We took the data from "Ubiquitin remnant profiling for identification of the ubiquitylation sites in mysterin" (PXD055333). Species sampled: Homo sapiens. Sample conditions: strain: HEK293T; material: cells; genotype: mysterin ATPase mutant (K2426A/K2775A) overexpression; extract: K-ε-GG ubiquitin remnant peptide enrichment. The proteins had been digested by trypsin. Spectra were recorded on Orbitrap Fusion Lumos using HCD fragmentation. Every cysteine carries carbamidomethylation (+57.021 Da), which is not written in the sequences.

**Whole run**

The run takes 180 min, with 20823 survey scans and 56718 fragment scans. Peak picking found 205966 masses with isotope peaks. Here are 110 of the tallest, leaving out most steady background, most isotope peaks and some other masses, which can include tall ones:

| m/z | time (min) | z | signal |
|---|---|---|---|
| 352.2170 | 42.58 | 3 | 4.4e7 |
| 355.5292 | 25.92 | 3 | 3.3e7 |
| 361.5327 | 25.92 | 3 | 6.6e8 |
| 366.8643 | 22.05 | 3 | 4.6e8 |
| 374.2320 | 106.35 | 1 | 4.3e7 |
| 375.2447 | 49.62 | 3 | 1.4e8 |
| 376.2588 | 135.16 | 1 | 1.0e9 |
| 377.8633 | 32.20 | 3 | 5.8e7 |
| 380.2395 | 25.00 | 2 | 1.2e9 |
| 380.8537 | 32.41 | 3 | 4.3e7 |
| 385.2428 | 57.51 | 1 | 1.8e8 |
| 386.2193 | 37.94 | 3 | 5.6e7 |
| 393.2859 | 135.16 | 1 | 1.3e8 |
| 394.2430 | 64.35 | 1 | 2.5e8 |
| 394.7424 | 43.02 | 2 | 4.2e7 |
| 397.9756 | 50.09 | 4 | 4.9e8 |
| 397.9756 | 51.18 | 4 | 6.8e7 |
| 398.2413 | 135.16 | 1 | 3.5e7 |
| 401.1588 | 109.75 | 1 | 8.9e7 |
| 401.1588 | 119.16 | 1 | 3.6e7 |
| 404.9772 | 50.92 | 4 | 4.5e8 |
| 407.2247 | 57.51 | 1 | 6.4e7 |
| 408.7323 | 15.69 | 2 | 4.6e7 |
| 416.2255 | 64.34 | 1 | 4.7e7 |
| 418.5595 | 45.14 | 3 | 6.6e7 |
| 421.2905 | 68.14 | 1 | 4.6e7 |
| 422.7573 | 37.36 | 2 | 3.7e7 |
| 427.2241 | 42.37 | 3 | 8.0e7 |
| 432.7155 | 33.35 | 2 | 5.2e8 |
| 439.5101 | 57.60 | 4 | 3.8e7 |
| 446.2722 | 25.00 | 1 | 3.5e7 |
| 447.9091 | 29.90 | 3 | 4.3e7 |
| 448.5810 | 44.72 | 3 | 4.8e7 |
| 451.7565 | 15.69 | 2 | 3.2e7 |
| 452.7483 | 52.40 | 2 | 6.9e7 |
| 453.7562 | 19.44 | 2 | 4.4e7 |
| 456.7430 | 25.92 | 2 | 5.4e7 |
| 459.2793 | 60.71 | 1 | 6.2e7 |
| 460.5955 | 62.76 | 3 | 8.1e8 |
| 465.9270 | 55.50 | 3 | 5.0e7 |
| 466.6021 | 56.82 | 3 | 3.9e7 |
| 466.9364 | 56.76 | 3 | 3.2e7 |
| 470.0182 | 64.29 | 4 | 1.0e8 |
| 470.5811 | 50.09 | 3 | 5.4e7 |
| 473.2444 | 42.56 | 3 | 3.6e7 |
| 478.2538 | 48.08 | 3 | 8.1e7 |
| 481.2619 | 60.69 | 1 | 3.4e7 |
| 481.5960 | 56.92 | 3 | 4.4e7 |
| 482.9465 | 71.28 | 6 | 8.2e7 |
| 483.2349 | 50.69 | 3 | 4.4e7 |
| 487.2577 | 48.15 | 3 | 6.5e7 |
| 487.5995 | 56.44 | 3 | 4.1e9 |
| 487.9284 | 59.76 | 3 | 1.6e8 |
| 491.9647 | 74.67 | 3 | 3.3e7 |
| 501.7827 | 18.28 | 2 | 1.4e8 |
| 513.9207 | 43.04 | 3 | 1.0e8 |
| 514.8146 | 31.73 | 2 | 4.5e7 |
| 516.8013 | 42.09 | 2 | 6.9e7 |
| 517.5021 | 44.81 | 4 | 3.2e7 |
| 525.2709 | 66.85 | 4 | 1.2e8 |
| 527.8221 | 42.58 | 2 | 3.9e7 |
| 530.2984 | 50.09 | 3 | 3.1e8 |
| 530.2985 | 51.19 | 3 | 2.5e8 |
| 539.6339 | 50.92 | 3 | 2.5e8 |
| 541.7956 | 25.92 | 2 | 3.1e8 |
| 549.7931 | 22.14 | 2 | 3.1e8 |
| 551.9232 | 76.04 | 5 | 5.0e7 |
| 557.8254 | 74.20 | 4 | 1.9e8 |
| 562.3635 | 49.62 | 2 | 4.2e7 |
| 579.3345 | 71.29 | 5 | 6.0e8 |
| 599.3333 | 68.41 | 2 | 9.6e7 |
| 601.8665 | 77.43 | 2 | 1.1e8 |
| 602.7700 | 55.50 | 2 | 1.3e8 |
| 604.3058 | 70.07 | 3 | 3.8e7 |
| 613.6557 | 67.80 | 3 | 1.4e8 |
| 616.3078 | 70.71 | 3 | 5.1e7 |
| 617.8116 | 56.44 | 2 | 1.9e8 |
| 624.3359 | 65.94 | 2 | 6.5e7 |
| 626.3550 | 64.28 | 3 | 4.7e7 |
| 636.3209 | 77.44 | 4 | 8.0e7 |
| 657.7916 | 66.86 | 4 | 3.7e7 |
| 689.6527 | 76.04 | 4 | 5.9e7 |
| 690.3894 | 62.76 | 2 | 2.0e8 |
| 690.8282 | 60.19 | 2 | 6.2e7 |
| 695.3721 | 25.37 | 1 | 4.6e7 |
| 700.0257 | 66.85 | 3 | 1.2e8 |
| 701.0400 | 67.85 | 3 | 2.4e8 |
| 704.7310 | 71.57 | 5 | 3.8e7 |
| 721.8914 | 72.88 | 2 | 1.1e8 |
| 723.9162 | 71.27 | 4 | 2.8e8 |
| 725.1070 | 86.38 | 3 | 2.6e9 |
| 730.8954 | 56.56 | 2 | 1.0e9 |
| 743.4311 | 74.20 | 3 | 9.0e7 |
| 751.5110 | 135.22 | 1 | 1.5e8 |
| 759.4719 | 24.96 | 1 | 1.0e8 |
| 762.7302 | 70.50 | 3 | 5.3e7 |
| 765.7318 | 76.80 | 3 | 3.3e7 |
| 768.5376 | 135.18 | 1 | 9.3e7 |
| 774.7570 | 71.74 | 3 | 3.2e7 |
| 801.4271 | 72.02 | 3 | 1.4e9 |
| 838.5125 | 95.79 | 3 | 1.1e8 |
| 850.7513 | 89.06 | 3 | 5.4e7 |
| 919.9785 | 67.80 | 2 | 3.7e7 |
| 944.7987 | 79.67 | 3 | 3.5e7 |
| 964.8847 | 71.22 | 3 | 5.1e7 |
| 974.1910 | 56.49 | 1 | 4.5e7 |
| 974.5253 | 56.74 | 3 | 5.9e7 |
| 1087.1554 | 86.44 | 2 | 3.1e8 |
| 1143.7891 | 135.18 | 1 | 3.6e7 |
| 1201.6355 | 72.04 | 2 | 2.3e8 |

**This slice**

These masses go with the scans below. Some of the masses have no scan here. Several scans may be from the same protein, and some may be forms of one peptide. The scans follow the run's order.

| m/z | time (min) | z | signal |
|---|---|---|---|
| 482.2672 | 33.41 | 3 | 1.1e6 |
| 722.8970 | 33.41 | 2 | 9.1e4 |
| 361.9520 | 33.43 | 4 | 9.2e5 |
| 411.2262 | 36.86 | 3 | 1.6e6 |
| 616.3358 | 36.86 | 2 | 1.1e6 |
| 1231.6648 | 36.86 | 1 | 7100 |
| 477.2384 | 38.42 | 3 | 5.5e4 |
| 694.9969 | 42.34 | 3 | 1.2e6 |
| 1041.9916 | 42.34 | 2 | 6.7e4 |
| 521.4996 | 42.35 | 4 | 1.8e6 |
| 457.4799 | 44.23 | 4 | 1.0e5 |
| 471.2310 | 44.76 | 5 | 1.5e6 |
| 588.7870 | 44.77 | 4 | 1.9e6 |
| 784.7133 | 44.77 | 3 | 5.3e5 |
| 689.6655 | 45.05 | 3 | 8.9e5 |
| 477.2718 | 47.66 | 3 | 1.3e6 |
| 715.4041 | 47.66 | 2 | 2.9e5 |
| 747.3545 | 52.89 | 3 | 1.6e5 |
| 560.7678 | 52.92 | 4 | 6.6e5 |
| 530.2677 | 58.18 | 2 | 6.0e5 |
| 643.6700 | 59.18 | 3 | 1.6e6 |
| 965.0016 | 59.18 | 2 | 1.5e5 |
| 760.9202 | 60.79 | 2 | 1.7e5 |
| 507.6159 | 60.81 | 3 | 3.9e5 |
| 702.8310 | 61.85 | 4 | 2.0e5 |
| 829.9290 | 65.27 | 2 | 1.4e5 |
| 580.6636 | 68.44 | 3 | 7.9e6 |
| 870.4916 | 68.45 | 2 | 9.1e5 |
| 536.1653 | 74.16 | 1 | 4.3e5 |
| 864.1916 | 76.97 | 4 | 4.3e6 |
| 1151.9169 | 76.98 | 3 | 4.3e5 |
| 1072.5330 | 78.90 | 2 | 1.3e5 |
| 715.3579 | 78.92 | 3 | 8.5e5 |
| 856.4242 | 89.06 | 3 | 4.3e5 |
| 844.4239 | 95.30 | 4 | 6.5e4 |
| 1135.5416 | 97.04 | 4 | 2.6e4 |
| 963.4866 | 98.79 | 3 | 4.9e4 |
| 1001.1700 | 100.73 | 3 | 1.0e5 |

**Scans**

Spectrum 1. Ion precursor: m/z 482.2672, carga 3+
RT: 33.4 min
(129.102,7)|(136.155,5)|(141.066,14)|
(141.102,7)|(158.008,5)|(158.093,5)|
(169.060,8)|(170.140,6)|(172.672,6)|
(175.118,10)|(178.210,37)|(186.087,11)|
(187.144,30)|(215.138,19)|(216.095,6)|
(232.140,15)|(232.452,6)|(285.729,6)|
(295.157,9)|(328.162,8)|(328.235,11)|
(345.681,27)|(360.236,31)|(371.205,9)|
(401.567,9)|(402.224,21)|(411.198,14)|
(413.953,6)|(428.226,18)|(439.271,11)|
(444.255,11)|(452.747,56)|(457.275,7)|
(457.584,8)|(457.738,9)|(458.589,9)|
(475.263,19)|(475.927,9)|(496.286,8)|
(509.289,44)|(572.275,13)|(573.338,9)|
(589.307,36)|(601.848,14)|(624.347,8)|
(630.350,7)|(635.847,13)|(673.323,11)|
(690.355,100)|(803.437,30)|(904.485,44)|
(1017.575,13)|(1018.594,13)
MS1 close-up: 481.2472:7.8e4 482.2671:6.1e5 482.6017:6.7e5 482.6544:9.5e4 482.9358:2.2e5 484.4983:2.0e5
Fragment ions: y1 +R at 175.12; y2 +G at 232.14; y3 +K at 360.24; y4 +D at 475.26; y5 +N at 589.31; y5^2 at 295.16; y6 +T at 690.36; y6^2 at 345.68; y7 +I at 803.44; y7^2 at 402.22; y8 +T at 904.49; y8^2 at 452.75; y9 +I at 1017.58; y9^2 at 509.29; y11^3 +NK[GG] at 458.59; b2 +AN at 186.09; b3 +K[GG] at 428.23; b11^2 at 635.85; y5-NH3 at 572.28; y6-NH3 at 673.32; b2-NH3 at 169.06; b3-NH3 at 411.20; b5-H2O at 624.35; a2 at 158.09; int(IT-CO) at 187.14; int(IT) at 215.14; int(K[GG]IT) at 457.28
Best match: ANK[GG]ITITNDKGR (high)
Protein: Heat shock 70 kDa protein 1A (HSPA1A, P0DMV8) (or a close relative)

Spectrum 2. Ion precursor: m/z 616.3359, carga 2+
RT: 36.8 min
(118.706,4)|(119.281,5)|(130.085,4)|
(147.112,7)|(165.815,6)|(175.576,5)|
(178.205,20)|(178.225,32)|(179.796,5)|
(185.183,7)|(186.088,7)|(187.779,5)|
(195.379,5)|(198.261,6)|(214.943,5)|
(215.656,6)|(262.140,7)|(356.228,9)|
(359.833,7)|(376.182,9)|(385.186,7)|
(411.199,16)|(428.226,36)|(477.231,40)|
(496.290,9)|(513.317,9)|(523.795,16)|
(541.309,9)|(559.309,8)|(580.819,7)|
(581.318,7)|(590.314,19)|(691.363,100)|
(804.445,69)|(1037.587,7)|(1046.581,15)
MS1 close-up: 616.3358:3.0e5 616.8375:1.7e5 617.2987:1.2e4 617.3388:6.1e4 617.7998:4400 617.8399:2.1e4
Against scan 1, this peptide measures about 213.12 Da lighter. The peaks in common include that scan's b2 and b3. Moved by the same mass: scan 1's y3 to 147.11 (y1 here), y4 to 262.14 (y2 here), y5 to 376.18 (y3 here), y6 to 477.23 (y4 here), y7 to 590.31 (y5 here).
Fragment ions: y1 +K at 147.11; y2 +D at 262.14; y3 +N at 376.18; y4 +T at 477.23; y5 +I at 590.31; y6 +T at 691.36; y7 +I at 804.45; y8 +K[GG] at 1046.58; y8^2 at 523.80; y9^2 +N at 580.82; b2 +AN at 186.09; b3 +K[GG] at 428.23; b4 +I at 541.31; y1-NH3 at 130.09; b3-NH3 at 411.20; a4 at 513.32; int(K[GG]I) at 356.23; y9^2 13C at 581.32
Best match: ANK[GG]ITITNDK (high)
Protein: Heat shock 70 kDa protein 1A (HSPA1A, P0DMV8) (or a close relative)

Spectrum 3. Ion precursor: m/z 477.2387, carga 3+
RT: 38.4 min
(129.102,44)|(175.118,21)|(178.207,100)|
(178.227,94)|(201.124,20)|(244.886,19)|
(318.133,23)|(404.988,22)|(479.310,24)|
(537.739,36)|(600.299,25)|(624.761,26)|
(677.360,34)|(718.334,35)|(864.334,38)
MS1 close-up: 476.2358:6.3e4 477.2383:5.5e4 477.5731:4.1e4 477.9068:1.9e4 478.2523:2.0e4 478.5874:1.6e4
Fragment ions: y1 +R at 175.12; y6 at 864.33; y8^2 +PI at 537.74
Best match: KINPICNDHYR (fairly high)
Protein: Lymphokine-activated killer T-cell-originated protein kinase (PBK, Q96KB5)

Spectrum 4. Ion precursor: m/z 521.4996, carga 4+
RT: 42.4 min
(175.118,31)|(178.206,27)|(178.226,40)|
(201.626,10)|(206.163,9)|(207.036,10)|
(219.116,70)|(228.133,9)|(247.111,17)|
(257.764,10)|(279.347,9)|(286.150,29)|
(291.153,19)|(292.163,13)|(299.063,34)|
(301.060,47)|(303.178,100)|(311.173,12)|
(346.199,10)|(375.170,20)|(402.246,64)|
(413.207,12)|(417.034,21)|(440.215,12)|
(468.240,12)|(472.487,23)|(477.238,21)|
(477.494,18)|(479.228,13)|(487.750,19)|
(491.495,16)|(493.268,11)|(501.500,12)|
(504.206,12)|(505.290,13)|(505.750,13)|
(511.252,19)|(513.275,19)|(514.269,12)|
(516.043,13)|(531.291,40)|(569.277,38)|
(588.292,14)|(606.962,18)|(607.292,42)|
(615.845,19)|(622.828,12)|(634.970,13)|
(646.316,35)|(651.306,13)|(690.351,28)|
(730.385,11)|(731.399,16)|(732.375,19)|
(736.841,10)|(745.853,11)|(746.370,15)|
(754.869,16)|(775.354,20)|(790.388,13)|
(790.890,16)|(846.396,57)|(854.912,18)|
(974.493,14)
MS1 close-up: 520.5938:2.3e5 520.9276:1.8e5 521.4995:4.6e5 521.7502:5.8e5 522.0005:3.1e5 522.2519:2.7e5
Fragment ions: y1 +R at 175.12; y2 +Q at 303.18; y3 +V at 402.25; y3^2 at 201.63; y4 +E at 531.29; y5 +D at 646.32; y6 +E at 775.35; y7 +A at 846.40; y8 +K at 974.49; y8^2 at 487.75; y9^2 +Y at 569.28; y10^2 +K[GG] at 690.35; y11^2 +E at 754.87; y12^2 +A at 790.39; y13^2 +E at 854.91; b2 +M[Oxidation]V at 247.11; b3 +Q at 375.17; b4 +E at 504.21; b9^3 at 413.21; y2-NH3 at 286.15; y4-H2O at 513.28; y4-NH3 at 514.27; y8-NH3^2 at 479.23; y11-H2O^2 at 745.85; y11-NH3^2 at 746.37; b3-CH4SO at 311.17; b4-CH4SO at 440.22; b5-CH4SO at 511.25; a2 at 219.12; int(VQ) at 228.13; int(YK) at 292.16; y12^2 13C at 790.89
Best match: M[Oxidation]VQEAEK[GG]YKAEDEVQR (high)
Protein: Heat shock 70 kDa protein 1A (HSPA1A, P0DMV8)

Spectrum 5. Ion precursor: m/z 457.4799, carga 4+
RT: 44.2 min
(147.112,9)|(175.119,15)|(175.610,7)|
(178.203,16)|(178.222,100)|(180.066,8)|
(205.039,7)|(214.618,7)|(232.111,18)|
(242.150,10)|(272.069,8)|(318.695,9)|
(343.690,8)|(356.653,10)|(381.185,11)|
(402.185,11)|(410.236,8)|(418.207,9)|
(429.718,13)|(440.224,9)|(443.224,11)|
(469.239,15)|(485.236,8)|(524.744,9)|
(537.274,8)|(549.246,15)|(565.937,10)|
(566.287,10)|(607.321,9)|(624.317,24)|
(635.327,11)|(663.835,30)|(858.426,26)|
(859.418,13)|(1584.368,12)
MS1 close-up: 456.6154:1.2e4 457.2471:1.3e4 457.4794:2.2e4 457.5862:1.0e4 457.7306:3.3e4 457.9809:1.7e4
Fragment ions: y1 +R at 175.12; y4 +FQS at 537.27; y5 +S at 624.32; y6^2 +H at 381.19; y7 +P at 858.43; y7^2 at 429.72; y10^2 +PK[GG]E at 663.84; b2 +IQ at 242.15; b3 +C at 402.19; b7^2 at 485.24; int(PK[GG]E) at 469.24
Best match: IQCVPK[GG]EPHSFQSR (high)
Protein: MYG1 exonuclease (MYG1, Q9HB07)

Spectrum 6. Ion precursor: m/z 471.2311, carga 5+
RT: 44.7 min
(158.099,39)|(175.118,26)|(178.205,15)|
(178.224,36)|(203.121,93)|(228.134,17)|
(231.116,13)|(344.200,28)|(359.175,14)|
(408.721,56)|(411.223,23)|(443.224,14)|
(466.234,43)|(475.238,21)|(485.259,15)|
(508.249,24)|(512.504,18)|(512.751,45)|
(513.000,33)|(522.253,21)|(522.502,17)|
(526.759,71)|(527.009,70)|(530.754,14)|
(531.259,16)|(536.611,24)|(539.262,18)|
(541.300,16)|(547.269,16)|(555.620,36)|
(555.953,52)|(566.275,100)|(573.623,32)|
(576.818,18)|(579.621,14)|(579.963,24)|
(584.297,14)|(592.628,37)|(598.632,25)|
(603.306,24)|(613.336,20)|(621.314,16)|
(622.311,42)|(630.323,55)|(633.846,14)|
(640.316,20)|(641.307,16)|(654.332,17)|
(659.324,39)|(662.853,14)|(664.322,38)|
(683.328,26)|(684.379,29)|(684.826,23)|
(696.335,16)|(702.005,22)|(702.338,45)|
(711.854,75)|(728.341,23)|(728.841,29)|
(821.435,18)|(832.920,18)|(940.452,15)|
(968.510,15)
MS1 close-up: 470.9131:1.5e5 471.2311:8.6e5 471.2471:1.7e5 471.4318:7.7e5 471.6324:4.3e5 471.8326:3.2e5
Fragment ions: y1 +R at 175.12; y5^2 at 344.20; y6^2 +E at 408.72; y7^2 +D at 466.23; y8^2 +E at 530.75; y9^2 +A at 566.28; y10^2 +K at 630.32; y11^2 +Y at 711.85; y12^2 +K[GG] at 832.92; y12^3 at 555.62; y13^3 +E at 598.63; y14^3 +A at 622.31; b2 +MV at 231.12; b3 +Q at 359.18; y10-H2O^2 at 621.31; b11-H2O^2 at 702.34; a2 at 203.12; int(AEK[GG]) at 443.22; y8^2 13C at 531.26; y12^3 13C at 555.95
Best match: MVQEAEK[GG]YKAEDEVQRER (high)
Protein: Heat shock 70 kDa protein 1A (HSPA1A, P0DMV8)

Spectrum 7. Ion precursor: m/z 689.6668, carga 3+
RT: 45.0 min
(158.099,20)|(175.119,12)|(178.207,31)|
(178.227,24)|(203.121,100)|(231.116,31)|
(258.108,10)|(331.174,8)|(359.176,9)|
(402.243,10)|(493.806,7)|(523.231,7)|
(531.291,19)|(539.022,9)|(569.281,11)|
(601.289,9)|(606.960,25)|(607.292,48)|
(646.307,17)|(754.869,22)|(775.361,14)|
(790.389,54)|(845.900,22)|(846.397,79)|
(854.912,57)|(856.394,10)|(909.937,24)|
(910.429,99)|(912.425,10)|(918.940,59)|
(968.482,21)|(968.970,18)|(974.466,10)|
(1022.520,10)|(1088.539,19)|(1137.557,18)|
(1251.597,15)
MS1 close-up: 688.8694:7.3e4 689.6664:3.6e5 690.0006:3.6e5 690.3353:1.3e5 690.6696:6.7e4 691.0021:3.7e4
Relative to scan 4, this peptide measures about 15.99 Da lighter. The peaks in common include scan 4's y3, y4, y5, y6, y7, y11^2, y12^2 and y13^2. Shifted by that mass: that scan's b2 to 231.12, b3 to 359.18.
Fragment ions: y1 +R at 175.12; y3 +VQ at 402.24; y4 +E at 531.29; y5 +D at 646.31; y6 +E at 775.36; y7 +A at 846.40; y8 +K[GG] at 1088.54; y9 +Y at 1251.60; y11^2 +EK at 754.87; y12^2 +A at 790.39; y13^2 +E at 854.91; y14^2 +Q at 918.94; y15^2 +V at 968.48; b2 +MV at 231.12; b3 +Q at 359.18; y13-H2O^2 at 845.90; y14-H2O^2 at 909.94; y14-NH3^2 at 910.43; a2 at 203.12; int(QE) at 258.11
Best match: MVQEAEKYK[GG]AEDEVQR (medium); alternatively MVQEAEK[GG]YKAEDEVQR (very low)
Protein: Heat shock 70 kDa protein 1A (HSPA1A, P0DMV8)

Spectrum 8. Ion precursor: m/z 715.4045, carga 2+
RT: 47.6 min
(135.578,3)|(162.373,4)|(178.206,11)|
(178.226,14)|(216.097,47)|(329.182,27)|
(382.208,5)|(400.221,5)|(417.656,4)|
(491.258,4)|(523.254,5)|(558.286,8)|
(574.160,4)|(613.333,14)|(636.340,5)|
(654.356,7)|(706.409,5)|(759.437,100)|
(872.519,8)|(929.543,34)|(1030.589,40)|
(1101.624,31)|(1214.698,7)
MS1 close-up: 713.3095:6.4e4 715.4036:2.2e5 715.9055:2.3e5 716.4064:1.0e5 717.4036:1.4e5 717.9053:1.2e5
Fragment ions: y6 at 759.44; y7 +I at 872.52; y8 +G at 929.54; y9 +T at 1030.59; y10 +A at 1101.62; y11 +L at 1214.70; b2 +TN at 216.10; b3 +L at 329.18; b4 +A at 400.22; b6 +TG at 558.29; b4-H2O at 382.21; int(PSSK[GG]V) at 613.33
Best match: TNLATGIPSSK[GG]VK (fairly high)
Protein: Transmembrane protein 230 (TMEM230, Q96A57)

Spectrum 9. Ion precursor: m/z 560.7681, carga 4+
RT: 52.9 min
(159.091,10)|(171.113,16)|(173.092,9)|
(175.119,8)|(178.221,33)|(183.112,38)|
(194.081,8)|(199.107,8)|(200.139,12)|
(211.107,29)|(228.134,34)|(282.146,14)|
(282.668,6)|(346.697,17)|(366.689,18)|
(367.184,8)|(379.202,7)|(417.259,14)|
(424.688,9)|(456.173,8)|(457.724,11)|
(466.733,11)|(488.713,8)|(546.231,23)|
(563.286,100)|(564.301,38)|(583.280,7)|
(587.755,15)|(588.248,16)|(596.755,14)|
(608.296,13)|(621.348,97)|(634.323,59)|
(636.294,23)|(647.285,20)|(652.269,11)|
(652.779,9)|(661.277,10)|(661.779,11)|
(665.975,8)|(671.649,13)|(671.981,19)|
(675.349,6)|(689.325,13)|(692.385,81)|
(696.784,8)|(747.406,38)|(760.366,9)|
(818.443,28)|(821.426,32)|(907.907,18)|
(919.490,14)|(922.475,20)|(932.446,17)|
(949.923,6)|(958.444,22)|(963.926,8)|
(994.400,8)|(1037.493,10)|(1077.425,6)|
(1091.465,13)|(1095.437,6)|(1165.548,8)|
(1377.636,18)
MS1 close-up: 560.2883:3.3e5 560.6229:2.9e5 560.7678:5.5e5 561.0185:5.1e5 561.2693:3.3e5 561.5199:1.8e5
Fragment ions: y1 +R at 175.12; y2 +K[GG] at 417.26; y3^2 +F at 282.67; y4 +G at 621.35; y5 +A at 692.39; y5^2 at 346.70; y6 +E at 821.43; y7 +T at 922.48; y8 +D at 1037.49; y9 +Q at 1165.55; y9^2 at 583.28; y11 +PD at 1377.64; y11^2 at 689.33; y14^2 +WNH at 907.91; y15^2 +T at 958.44; y16^3 +P at 671.65; b2 +LN at 228.13; y5-NH3 at 675.35; y15-NH3^2 at 949.92; b2-NH3 at 211.11; a2 at 200.14; int(PDQD) at 456.17; int(PTWNH) at 636.29; Imm-W at 159.09; y16^3 13C at 671.98
Best match: LNPTWNHPDQDTEAGFK[GG]R (high)
Protein: MYG1 exonuclease (MYG1, Q9HB07)

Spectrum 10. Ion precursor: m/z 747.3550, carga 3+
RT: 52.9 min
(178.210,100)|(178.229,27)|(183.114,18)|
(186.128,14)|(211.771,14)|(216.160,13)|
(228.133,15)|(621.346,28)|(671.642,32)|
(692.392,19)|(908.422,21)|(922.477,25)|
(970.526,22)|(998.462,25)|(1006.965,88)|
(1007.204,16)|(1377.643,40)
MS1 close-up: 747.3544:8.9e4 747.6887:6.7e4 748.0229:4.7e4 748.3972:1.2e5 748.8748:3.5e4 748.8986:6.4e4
Same neutral mass as scan 9, at another charge and at about the same time. The peaks in common include scan 9's b2, y4, y5, y7, y11 and y16^3.
Fragment ions: y4 at 621.35; y5 +A at 692.39; y7 +TE at 922.48; y11 at 1377.64; y16^2 at 1006.97; y16^3 at 671.64; b2 +LN at 228.13; y16-NH3^2 at 998.46
Best match: LNPTWNHPDQDTEAGFK[GG]R (fairly high)
Protein: MYG1 exonuclease (MYG1, Q9HB07)

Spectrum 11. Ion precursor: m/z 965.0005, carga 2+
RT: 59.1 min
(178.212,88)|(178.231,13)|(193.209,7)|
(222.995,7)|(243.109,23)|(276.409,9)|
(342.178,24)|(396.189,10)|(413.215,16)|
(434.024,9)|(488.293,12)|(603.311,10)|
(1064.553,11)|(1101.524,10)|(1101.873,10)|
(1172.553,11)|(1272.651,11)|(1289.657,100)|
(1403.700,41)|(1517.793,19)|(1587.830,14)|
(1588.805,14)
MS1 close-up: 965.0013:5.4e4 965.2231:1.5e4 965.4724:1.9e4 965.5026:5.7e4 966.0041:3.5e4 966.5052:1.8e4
Fragment ions: y3 +AK[GG]R at 488.29; y4 +D at 603.31; y8 at 1064.55; y10 +PQ at 1289.66; y11 +N at 1403.70; y13 +AL at 1587.83; b2 +NQ at 243.11; b3 +V at 342.18; b4 +A at 413.22; y10-NH3 at 1272.65; b4-NH3 at 396.19
Best match: NQVALNPQNTVFDAK[GG]R (high)
Protein: Heat shock 70 kDa protein 1A (HSPA1A, P0DMV8)

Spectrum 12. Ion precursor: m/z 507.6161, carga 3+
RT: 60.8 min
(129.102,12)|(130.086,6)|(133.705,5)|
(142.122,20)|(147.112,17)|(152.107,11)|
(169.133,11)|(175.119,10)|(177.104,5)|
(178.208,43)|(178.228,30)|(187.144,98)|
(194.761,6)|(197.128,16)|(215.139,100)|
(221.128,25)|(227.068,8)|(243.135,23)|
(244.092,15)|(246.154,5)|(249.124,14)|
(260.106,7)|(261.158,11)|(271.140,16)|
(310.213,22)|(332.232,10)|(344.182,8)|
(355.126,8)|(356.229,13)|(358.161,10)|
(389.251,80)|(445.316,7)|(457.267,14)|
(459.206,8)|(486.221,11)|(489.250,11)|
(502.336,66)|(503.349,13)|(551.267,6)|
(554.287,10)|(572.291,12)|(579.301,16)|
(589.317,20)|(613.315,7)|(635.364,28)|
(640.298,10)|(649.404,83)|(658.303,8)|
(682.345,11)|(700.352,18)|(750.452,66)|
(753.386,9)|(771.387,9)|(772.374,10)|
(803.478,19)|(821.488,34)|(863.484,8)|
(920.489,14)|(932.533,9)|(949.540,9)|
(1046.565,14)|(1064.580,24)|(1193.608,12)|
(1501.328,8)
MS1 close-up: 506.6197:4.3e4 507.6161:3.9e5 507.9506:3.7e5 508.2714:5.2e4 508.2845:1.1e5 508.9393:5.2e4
Fragment ions: y1 +K at 147.11; y2 +K[GG] at 389.25; y3 +I at 502.34; y4 +F at 649.40; y5 +T at 750.45; y6 +A at 821.49; y7 +Q at 949.54; y8 +D at 1064.58; y9 +E at 1193.61; b2 +LT at 215.14; b4 +LE at 457.27; b5 +D at 572.29; b6 +Q at 700.35; b7 +A at 771.39; y1-H2O at 129.10; y1-NH3 at 130.09; y6-H2O at 803.48; y7-NH3 at 932.53; y8-H2O at 1046.57; b2-H2O at 197.13; b3-H2O at 310.21; b5-H2O at 554.29; b6-H2O at 682.35; b7-H2O at 753.39; a2 at 187.14; int(TF-CO) at 221.13; int(LE) at 243.14; int(DQ) at 244.09; int(TF) at 249.12; int(FI) at 261.16; int(TLE) at 344.18; int(IK[GG]) at 356.23; int(LED) at 358.16; int(TLED) at 459.21; int(LEDQ) at 486.22
Best match: LTLEDQATFIK[GG]K (high)
Protein: Dystroglycan 1 (DAG1, Q14118)

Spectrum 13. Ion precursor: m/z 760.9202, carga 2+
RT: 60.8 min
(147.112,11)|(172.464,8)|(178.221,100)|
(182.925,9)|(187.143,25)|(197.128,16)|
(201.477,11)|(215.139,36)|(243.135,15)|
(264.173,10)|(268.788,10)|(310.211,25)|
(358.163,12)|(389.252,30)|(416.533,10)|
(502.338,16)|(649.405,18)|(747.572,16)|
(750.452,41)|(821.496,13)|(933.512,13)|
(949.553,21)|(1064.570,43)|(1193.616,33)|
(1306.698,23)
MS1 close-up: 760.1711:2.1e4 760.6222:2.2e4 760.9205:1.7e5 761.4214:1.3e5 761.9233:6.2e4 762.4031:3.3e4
Same neutral mass as scan 12, at another charge and at about the same time. Shared peaks include scan 12's y2, y3, y4, y5, y6, y7, y8 and y9.
Fragment ions: y1 +K at 147.11; y2 +K[GG] at 389.25; y3 +I at 502.34; y4 +F at 649.41; y5 +T at 750.45; y6 +A at 821.50; y7 +Q at 949.55; y8 +D at 1064.57; y9 +E at 1193.62; y10 +L at 1306.70; b2 +LT at 215.14; b2-H2O at 197.13; b3-H2O at 310.21; a2 at 187.14; int(LE) at 243.14; int(LED) at 358.16
Best match: LTLEDQATFIK[GG]K (high)
Protein: Dystroglycan 1 (DAG1, Q14118)

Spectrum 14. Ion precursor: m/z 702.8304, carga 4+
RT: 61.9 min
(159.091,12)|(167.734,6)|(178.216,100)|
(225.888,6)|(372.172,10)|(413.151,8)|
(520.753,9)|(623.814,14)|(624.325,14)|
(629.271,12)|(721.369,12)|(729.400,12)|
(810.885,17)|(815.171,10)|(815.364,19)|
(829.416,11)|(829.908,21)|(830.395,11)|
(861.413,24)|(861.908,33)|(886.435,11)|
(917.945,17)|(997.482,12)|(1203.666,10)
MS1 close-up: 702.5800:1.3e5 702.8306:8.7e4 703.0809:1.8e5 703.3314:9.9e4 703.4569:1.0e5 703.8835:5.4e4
Fragment ions: none made
Best match: no confident match

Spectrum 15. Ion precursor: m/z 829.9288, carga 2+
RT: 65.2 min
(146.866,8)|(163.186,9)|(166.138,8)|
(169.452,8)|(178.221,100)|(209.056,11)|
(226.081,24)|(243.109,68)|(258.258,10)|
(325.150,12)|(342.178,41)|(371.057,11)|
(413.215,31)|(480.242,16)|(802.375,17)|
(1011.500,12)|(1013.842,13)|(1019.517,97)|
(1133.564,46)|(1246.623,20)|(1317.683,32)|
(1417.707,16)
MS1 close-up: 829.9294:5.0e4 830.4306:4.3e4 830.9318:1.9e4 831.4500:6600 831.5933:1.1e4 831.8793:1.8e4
Relative to scan 11, this peptide measures about 270.14 Da lighter. Shared peaks include scan 11's b2, b3 and b4. Moved by the same mass: scan 11's y10 to 1019.52 (y9 here), y11 to 1133.56 (y10 here), y13 to 1317.68 (y12 here).
Fragment ions: y4 at 480.24; y9 at 1019.52; y10 +N at 1133.56; y12 +AL at 1317.68; b2 +NQ at 243.11; b3 +V at 342.18; b4 +A at 413.22; b2-NH3 at 226.08; b3-NH3 at 325.15
Best match: NQVALNPQNTVFDAK (fairly high)
Protein: Heat shock 70 kDa protein 1A (HSPA1A, P0DMV8)

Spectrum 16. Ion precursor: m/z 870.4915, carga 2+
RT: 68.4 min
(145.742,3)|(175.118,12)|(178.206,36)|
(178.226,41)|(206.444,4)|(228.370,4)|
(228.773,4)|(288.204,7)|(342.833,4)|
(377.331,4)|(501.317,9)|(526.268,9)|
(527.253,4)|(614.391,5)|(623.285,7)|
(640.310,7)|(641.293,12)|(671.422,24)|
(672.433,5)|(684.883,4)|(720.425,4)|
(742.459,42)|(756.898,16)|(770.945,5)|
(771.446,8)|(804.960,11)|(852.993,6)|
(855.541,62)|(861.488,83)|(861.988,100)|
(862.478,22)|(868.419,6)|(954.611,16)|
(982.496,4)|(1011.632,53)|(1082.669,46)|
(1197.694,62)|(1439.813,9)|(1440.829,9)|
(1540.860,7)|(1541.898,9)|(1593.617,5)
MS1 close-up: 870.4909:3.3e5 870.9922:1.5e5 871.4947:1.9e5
Fragment ions: y1 +R at 175.12; y2 +L at 288.20; y4 +NV at 501.32; y5 +L at 614.39; y6 +G at 671.42; y7 +A at 742.46; y8 +I at 855.54; y9 +V at 954.61; y10 +G at 1011.63; y11 +A at 1082.67; y12 +D at 1197.69; y13^2 +K[GG] at 720.43; y14^2 +T at 770.95; b4-NH3 at 526.27; b5-H2O at 640.31; b5-NH3 at 641.29; b8-NH3 at 868.42; precursor-H2O^2 at 861.49; precursor-NH3^2 at 861.99; y14^2 13C at 771.45
Best match: QATK[GG]DAGVIAGLNVLR (high)
Protein: Heat shock 70 kDa protein 1A (HSPA1A, P0DMV8) (or a close relative)

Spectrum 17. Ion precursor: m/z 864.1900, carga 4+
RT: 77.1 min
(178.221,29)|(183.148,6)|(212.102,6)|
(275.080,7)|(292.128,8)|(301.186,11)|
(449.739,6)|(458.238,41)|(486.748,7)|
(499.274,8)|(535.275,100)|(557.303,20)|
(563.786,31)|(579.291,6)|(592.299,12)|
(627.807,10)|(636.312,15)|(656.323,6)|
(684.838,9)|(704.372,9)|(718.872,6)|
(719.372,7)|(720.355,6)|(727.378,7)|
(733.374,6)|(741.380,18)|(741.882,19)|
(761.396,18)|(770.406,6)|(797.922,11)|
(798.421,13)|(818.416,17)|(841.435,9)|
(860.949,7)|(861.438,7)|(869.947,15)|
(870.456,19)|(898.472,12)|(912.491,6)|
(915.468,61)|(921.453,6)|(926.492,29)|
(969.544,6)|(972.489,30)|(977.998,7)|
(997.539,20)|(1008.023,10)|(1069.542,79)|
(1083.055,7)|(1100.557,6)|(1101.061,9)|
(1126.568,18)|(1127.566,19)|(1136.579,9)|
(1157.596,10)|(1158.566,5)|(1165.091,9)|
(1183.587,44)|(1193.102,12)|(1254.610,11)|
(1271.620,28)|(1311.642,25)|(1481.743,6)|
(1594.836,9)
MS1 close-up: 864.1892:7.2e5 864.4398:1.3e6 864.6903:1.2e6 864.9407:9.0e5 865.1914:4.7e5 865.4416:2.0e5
Fragment ions: y3 +GPK at 301.19; y6 +GAQ at 557.30; y7 +F at 704.37; y8 +G at 761.40; y9 +G at 818.42; y10 +P at 915.47; y10^2 at 458.24; y11 +G at 972.49; y11^2 at 486.75; y12 +P at 1069.54; y12^2 at 535.28; y13 +G at 1126.57; y13^2 at 563.79; y14 +G at 1183.59; y14^2 at 592.30; y15 +A at 1254.61; y16 +G at 1311.64; y16^2 at 656.32; y17^2 +Q at 720.36; b6 at 898.47; b6^2 at 449.74; b7 +V at 997.54; b7^2 at 499.27; b8^2 +C at 579.29; b9 +N at 1271.62; b9^2 at 636.31; b10^2 +P at 684.84; b11 +I at 1481.74; b11^2 at 741.38; b12 +I at 1594.84; b12^2 at 797.92; b13^2 +S at 841.44; b14^2 +G at 869.95; b15^2 +L at 926.49; b16^2 +Y at 1008.02; b18^2 +QG at 1100.56; b21^2 +AGG at 1193.10; y21-H2O^2 at 921.45; y22-H2O^2 at 978.00; y24-H2O^2 at 1083.06; b14-H2O^2 at 860.95; b14-NH3^2 at 861.44; b19-NH3^2 at 1127.57; a7 at 969.54; int(NP) at 212.10; int(CN) at 275.08; int(YQ) at 292.13; b11^2 13C at 741.88; b12^2 13C at 798.42; b14^2 13C at 870.46; b18^2 13C at 1101.06
Best match: RK[GG]ELEQVCNPIISGLYQGAGGPGPGGFGAQGPK (high)
Protein: Heat shock 70 kDa protein 1A (HSPA1A, P0DMV8)

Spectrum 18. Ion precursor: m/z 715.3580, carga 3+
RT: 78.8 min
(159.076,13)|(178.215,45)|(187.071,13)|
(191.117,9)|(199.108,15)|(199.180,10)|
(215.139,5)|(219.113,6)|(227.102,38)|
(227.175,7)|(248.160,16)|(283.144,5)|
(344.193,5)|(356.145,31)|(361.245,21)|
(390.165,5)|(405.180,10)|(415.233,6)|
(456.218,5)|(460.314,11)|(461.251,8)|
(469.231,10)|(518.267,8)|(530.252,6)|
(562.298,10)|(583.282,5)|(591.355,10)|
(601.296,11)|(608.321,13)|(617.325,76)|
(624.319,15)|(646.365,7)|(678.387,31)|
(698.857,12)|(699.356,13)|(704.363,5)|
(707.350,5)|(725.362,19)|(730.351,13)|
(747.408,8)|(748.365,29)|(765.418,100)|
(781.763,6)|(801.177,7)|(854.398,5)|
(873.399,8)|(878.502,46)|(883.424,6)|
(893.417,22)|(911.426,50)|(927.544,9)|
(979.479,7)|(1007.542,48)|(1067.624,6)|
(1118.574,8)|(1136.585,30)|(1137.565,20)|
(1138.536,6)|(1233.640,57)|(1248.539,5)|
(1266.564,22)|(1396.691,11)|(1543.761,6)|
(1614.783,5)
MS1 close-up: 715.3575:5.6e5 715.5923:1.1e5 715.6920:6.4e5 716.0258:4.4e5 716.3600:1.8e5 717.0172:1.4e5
Fragment ions: y2 +TK at 248.16; y3 +L at 361.25; y4 +V at 460.31; y5 +M at 591.36; y6 +S at 678.39; y7 +S at 765.42; y8 +I at 878.50; y9 +E at 1007.54; y10 +E at 1136.59; y11 +P at 1233.64; y11^2 at 617.33; y12 +Y at 1396.69; y12^2 at 698.86; y13 +F at 1543.76; b2 +GE at 187.07; b4 +TK[GG] at 530.25; b5 +A at 601.30; b6 +F at 748.37; b7 +Y at 911.43; b7^2 at 456.22; b10 +PEE at 1266.56; y7-H2O at 747.41; y10-H2O at 1118.57; y11-H2O^2 at 608.32; b5-H2O at 583.28; b6-H2O at 730.35; b7-H2O at 893.42; a2 at 159.08; int(AF-CO) at 191.12; int(PE-CO) at 199.11; int(LT) at 215.14; int(AF) at 219.11; int(PE) at 227.10; int(TK[GG]) at 344.19; int(PEE) at 356.15; int(YPE) at 390.17; int(SSMV) at 405.18; int(TK[GG]A) at 415.23; int(K[GG]AF) at 461.25; int(PEEI) at 469.23; int(TK[GG]AF) at 562.30; int(K[GG]AFY) at 624.32; y12^2 13C at 699.36
Best match: GETK[GG]AFYPEEISSMVLTK (high)
Protein: Heat shock 70 kDa protein 1A (HSPA1A, P0DMV8)

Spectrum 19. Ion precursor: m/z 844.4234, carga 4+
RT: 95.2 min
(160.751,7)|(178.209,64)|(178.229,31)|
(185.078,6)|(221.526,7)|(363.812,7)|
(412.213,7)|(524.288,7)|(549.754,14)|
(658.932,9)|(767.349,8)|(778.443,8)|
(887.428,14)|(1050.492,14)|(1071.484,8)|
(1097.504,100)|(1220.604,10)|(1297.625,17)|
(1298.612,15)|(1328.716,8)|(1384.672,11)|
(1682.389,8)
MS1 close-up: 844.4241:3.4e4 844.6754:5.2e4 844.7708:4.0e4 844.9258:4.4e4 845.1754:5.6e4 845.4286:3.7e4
Fragment ions: y9 at 1097.50; y11 +TV at 1297.63; b7 at 887.43; b8 +Y at 1050.49; b10 +LG at 1220.60
Best match: MK[GG]EIAEAYLGYPVTNAVITVPAYFNDSQR (low)
Protein: Heat shock 70 kDa protein 1A (HSPA1A, P0DMV8), if the peptide is right

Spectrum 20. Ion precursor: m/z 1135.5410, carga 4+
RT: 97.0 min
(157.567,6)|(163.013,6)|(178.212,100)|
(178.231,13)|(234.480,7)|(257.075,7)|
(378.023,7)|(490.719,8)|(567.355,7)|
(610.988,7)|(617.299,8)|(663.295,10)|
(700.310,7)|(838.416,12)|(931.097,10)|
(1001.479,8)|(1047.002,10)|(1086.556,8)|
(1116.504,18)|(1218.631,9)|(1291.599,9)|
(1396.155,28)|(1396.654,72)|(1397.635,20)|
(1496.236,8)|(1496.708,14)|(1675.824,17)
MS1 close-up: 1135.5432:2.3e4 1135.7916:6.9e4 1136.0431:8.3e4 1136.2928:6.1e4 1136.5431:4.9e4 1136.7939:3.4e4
Fragment ions: y10 at 1218.63; y14 at 1675.82; y14^2 at 838.42; y24^2 at 1396.16; y24^3 at 931.10; y26^2 +SL at 1496.24; b6 at 663.30; b8-NH3 at 1001.48; y24^2 13C at 1396.65
Best match: GDFETIK[GG]ICDVGVSLPLDENMTVTDPEACYIGTEPWKPK (low)
Protein: Lymphokine-activated killer T-cell-originated protein kinase (PBK, Q96KB5), if the peptide is right

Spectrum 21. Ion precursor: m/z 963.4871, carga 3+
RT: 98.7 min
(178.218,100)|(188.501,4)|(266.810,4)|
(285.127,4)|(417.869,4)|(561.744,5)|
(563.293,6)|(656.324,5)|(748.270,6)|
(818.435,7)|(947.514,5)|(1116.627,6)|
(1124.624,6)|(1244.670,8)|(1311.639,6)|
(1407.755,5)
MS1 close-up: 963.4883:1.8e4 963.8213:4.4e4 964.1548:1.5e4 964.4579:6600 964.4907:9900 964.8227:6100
Fragment ions: y5 at 563.29; y11 at 1116.63; y14 +YGA at 1407.76; b11 at 1311.64; b11^2 at 656.32
Best match: DLNK[GG]SINPDEAVAYGAAVQAAILMGDK (low)
Protein: Heat shock 70 kDa protein 1A (HSPA1A, P0DMV8) (or a close relative), if the peptide is right

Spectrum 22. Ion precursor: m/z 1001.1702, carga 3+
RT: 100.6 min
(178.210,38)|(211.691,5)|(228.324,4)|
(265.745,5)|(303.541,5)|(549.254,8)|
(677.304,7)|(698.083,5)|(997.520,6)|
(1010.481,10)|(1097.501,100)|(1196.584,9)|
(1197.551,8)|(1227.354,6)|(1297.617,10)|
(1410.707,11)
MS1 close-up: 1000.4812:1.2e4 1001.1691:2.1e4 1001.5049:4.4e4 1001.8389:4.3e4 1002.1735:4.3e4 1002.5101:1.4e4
Fragment ions: y9 at 1097.50; y9^2 at 549.25; y10 +V at 1196.58; y11 +T at 1297.62; y12 +I at 1410.71; b6 at 677.30; b9 +LGY at 1010.48
Best match: EIAEAYLGYPVTNAVITVPAYFNDSQR (low)
Protein: Heat shock 70 kDa protein 1A (HSPA1A, P0DMV8), if the peptide is right

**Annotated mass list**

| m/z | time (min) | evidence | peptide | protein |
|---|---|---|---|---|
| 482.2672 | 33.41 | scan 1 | ANK[GG]ITITNDKGR | HSPA1A (or a close relative) |
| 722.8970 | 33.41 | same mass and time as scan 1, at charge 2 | ANK[GG]ITITNDKGR | HSPA1A (or a close relative) |
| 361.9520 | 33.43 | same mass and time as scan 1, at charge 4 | ANK[GG]ITITNDKGR | HSPA1A (or a close relative) |
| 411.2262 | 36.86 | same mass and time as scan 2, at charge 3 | ANK[GG]ITITNDK | HSPA1A (or a close relative) |
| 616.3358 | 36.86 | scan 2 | ANK[GG]ITITNDK | HSPA1A (or a close relative) |
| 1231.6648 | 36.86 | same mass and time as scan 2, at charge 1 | ANK[GG]ITITNDK | HSPA1A (or a close relative) |
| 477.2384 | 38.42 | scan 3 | KINPICNDHYR | PBK |
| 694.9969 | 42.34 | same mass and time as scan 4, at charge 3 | M[Oxidation]VQEAEK[GG]YKAEDEVQR | HSPA1A |
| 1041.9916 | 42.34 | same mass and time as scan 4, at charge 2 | M[Oxidation]VQEAEK[GG]YKAEDEVQR | HSPA1A |
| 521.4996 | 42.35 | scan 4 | M[Oxidation]VQEAEK[GG]YKAEDEVQR | HSPA1A |
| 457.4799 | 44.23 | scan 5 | IQCVPK[GG]EPHSFQSR | MYG1 |
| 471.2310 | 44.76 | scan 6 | MVQEAEK[GG]YKAEDEVQRER | HSPA1A |
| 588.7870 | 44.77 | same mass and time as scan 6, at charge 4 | MVQEAEK[GG]YKAEDEVQRER | HSPA1A |
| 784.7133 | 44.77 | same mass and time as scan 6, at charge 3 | MVQEAEK[GG]YKAEDEVQRER | HSPA1A |
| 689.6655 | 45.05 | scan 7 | MVQEAEKYK[GG]AEDEVQR (site uncertain) | HSPA1A |
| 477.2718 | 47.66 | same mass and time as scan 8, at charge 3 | TNLATGIPSSK[GG]VK | TMEM230 |
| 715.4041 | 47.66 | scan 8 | TNLATGIPSSK[GG]VK | TMEM230 |
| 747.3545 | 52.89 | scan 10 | LNPTWNHPDQDTEAGFK[GG]R | MYG1 |
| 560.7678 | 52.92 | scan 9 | LNPTWNHPDQDTEAGFK[GG]R | MYG1 |
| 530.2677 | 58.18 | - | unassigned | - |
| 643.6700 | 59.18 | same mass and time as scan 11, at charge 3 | NQVALNPQNTVFDAK[GG]R | HSPA1A |
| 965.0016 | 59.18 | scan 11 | NQVALNPQNTVFDAK[GG]R | HSPA1A |
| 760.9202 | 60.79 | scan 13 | LTLEDQATFIK[GG]K | DAG1 |
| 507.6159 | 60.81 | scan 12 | LTLEDQATFIK[GG]K | DAG1 |
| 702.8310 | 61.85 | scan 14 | unassigned | - |
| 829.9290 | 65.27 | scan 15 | NQVALNPQNTVFDAK | HSPA1A |
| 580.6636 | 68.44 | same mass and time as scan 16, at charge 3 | QATK[GG]DAGVIAGLNVLR | HSPA1A (or a close relative) |
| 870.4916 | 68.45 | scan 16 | QATK[GG]DAGVIAGLNVLR | HSPA1A (or a close relative) |
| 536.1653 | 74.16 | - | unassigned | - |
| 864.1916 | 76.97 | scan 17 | RK[GG]ELEQVCNPIISGLYQGAGGPGPGGFGAQGPK | HSPA1A |
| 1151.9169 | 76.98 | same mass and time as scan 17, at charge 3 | RK[GG]ELEQVCNPIISGLYQGAGGPGPGGFGAQGPK | HSPA1A |
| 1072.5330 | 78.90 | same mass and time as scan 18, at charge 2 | GETK[GG]AFYPEEISSMVLTK | HSPA1A |
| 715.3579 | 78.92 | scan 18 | GETK[GG]AFYPEEISSMVLTK | HSPA1A |
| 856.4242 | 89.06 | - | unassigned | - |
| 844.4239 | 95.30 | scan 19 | MK[GG]EIAEAYLGYPVTNAVITVPAYFNDSQR (uncertain) | HSPA1A, if the peptide is right |
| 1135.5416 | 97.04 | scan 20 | GDFETIK[GG]ICDVGVSLPLDENMTVTDPEACYIGTEPWKPK (uncertain) | PBK, if the peptide is right |
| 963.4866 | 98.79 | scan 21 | DLNK[GG]SINPDEAVAYGAAVQAAILMGDK (uncertain) | HSPA1A (or a close relative), if the peptide is right |
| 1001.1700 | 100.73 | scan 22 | EIAEAYLGYPVTNAVITVPAYFNDSQR (uncertain) | HSPA1A, if the peptide is right |

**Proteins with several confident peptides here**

- Scans 1, 2, 4, 6, 7, 11, 15, 16, 17 and 18: 9 peptides of Heat shock 70 kDa protein 1A (HSPA1A, P0DMV8). These scans cover residues 57-72, 109-126, 156-171, 498-509, 518-535 and 596-628 of its 641 residues. 3 of the peptides could also come from a close relative. Scans 19, 21 and 22 may belong here too.
- Scans 5, 9 and 10: 2 peptides of MYG1 exonuclease (MYG1, Q9HB07). These scans cover residues 202-219 and 303-316 of its 376 residues.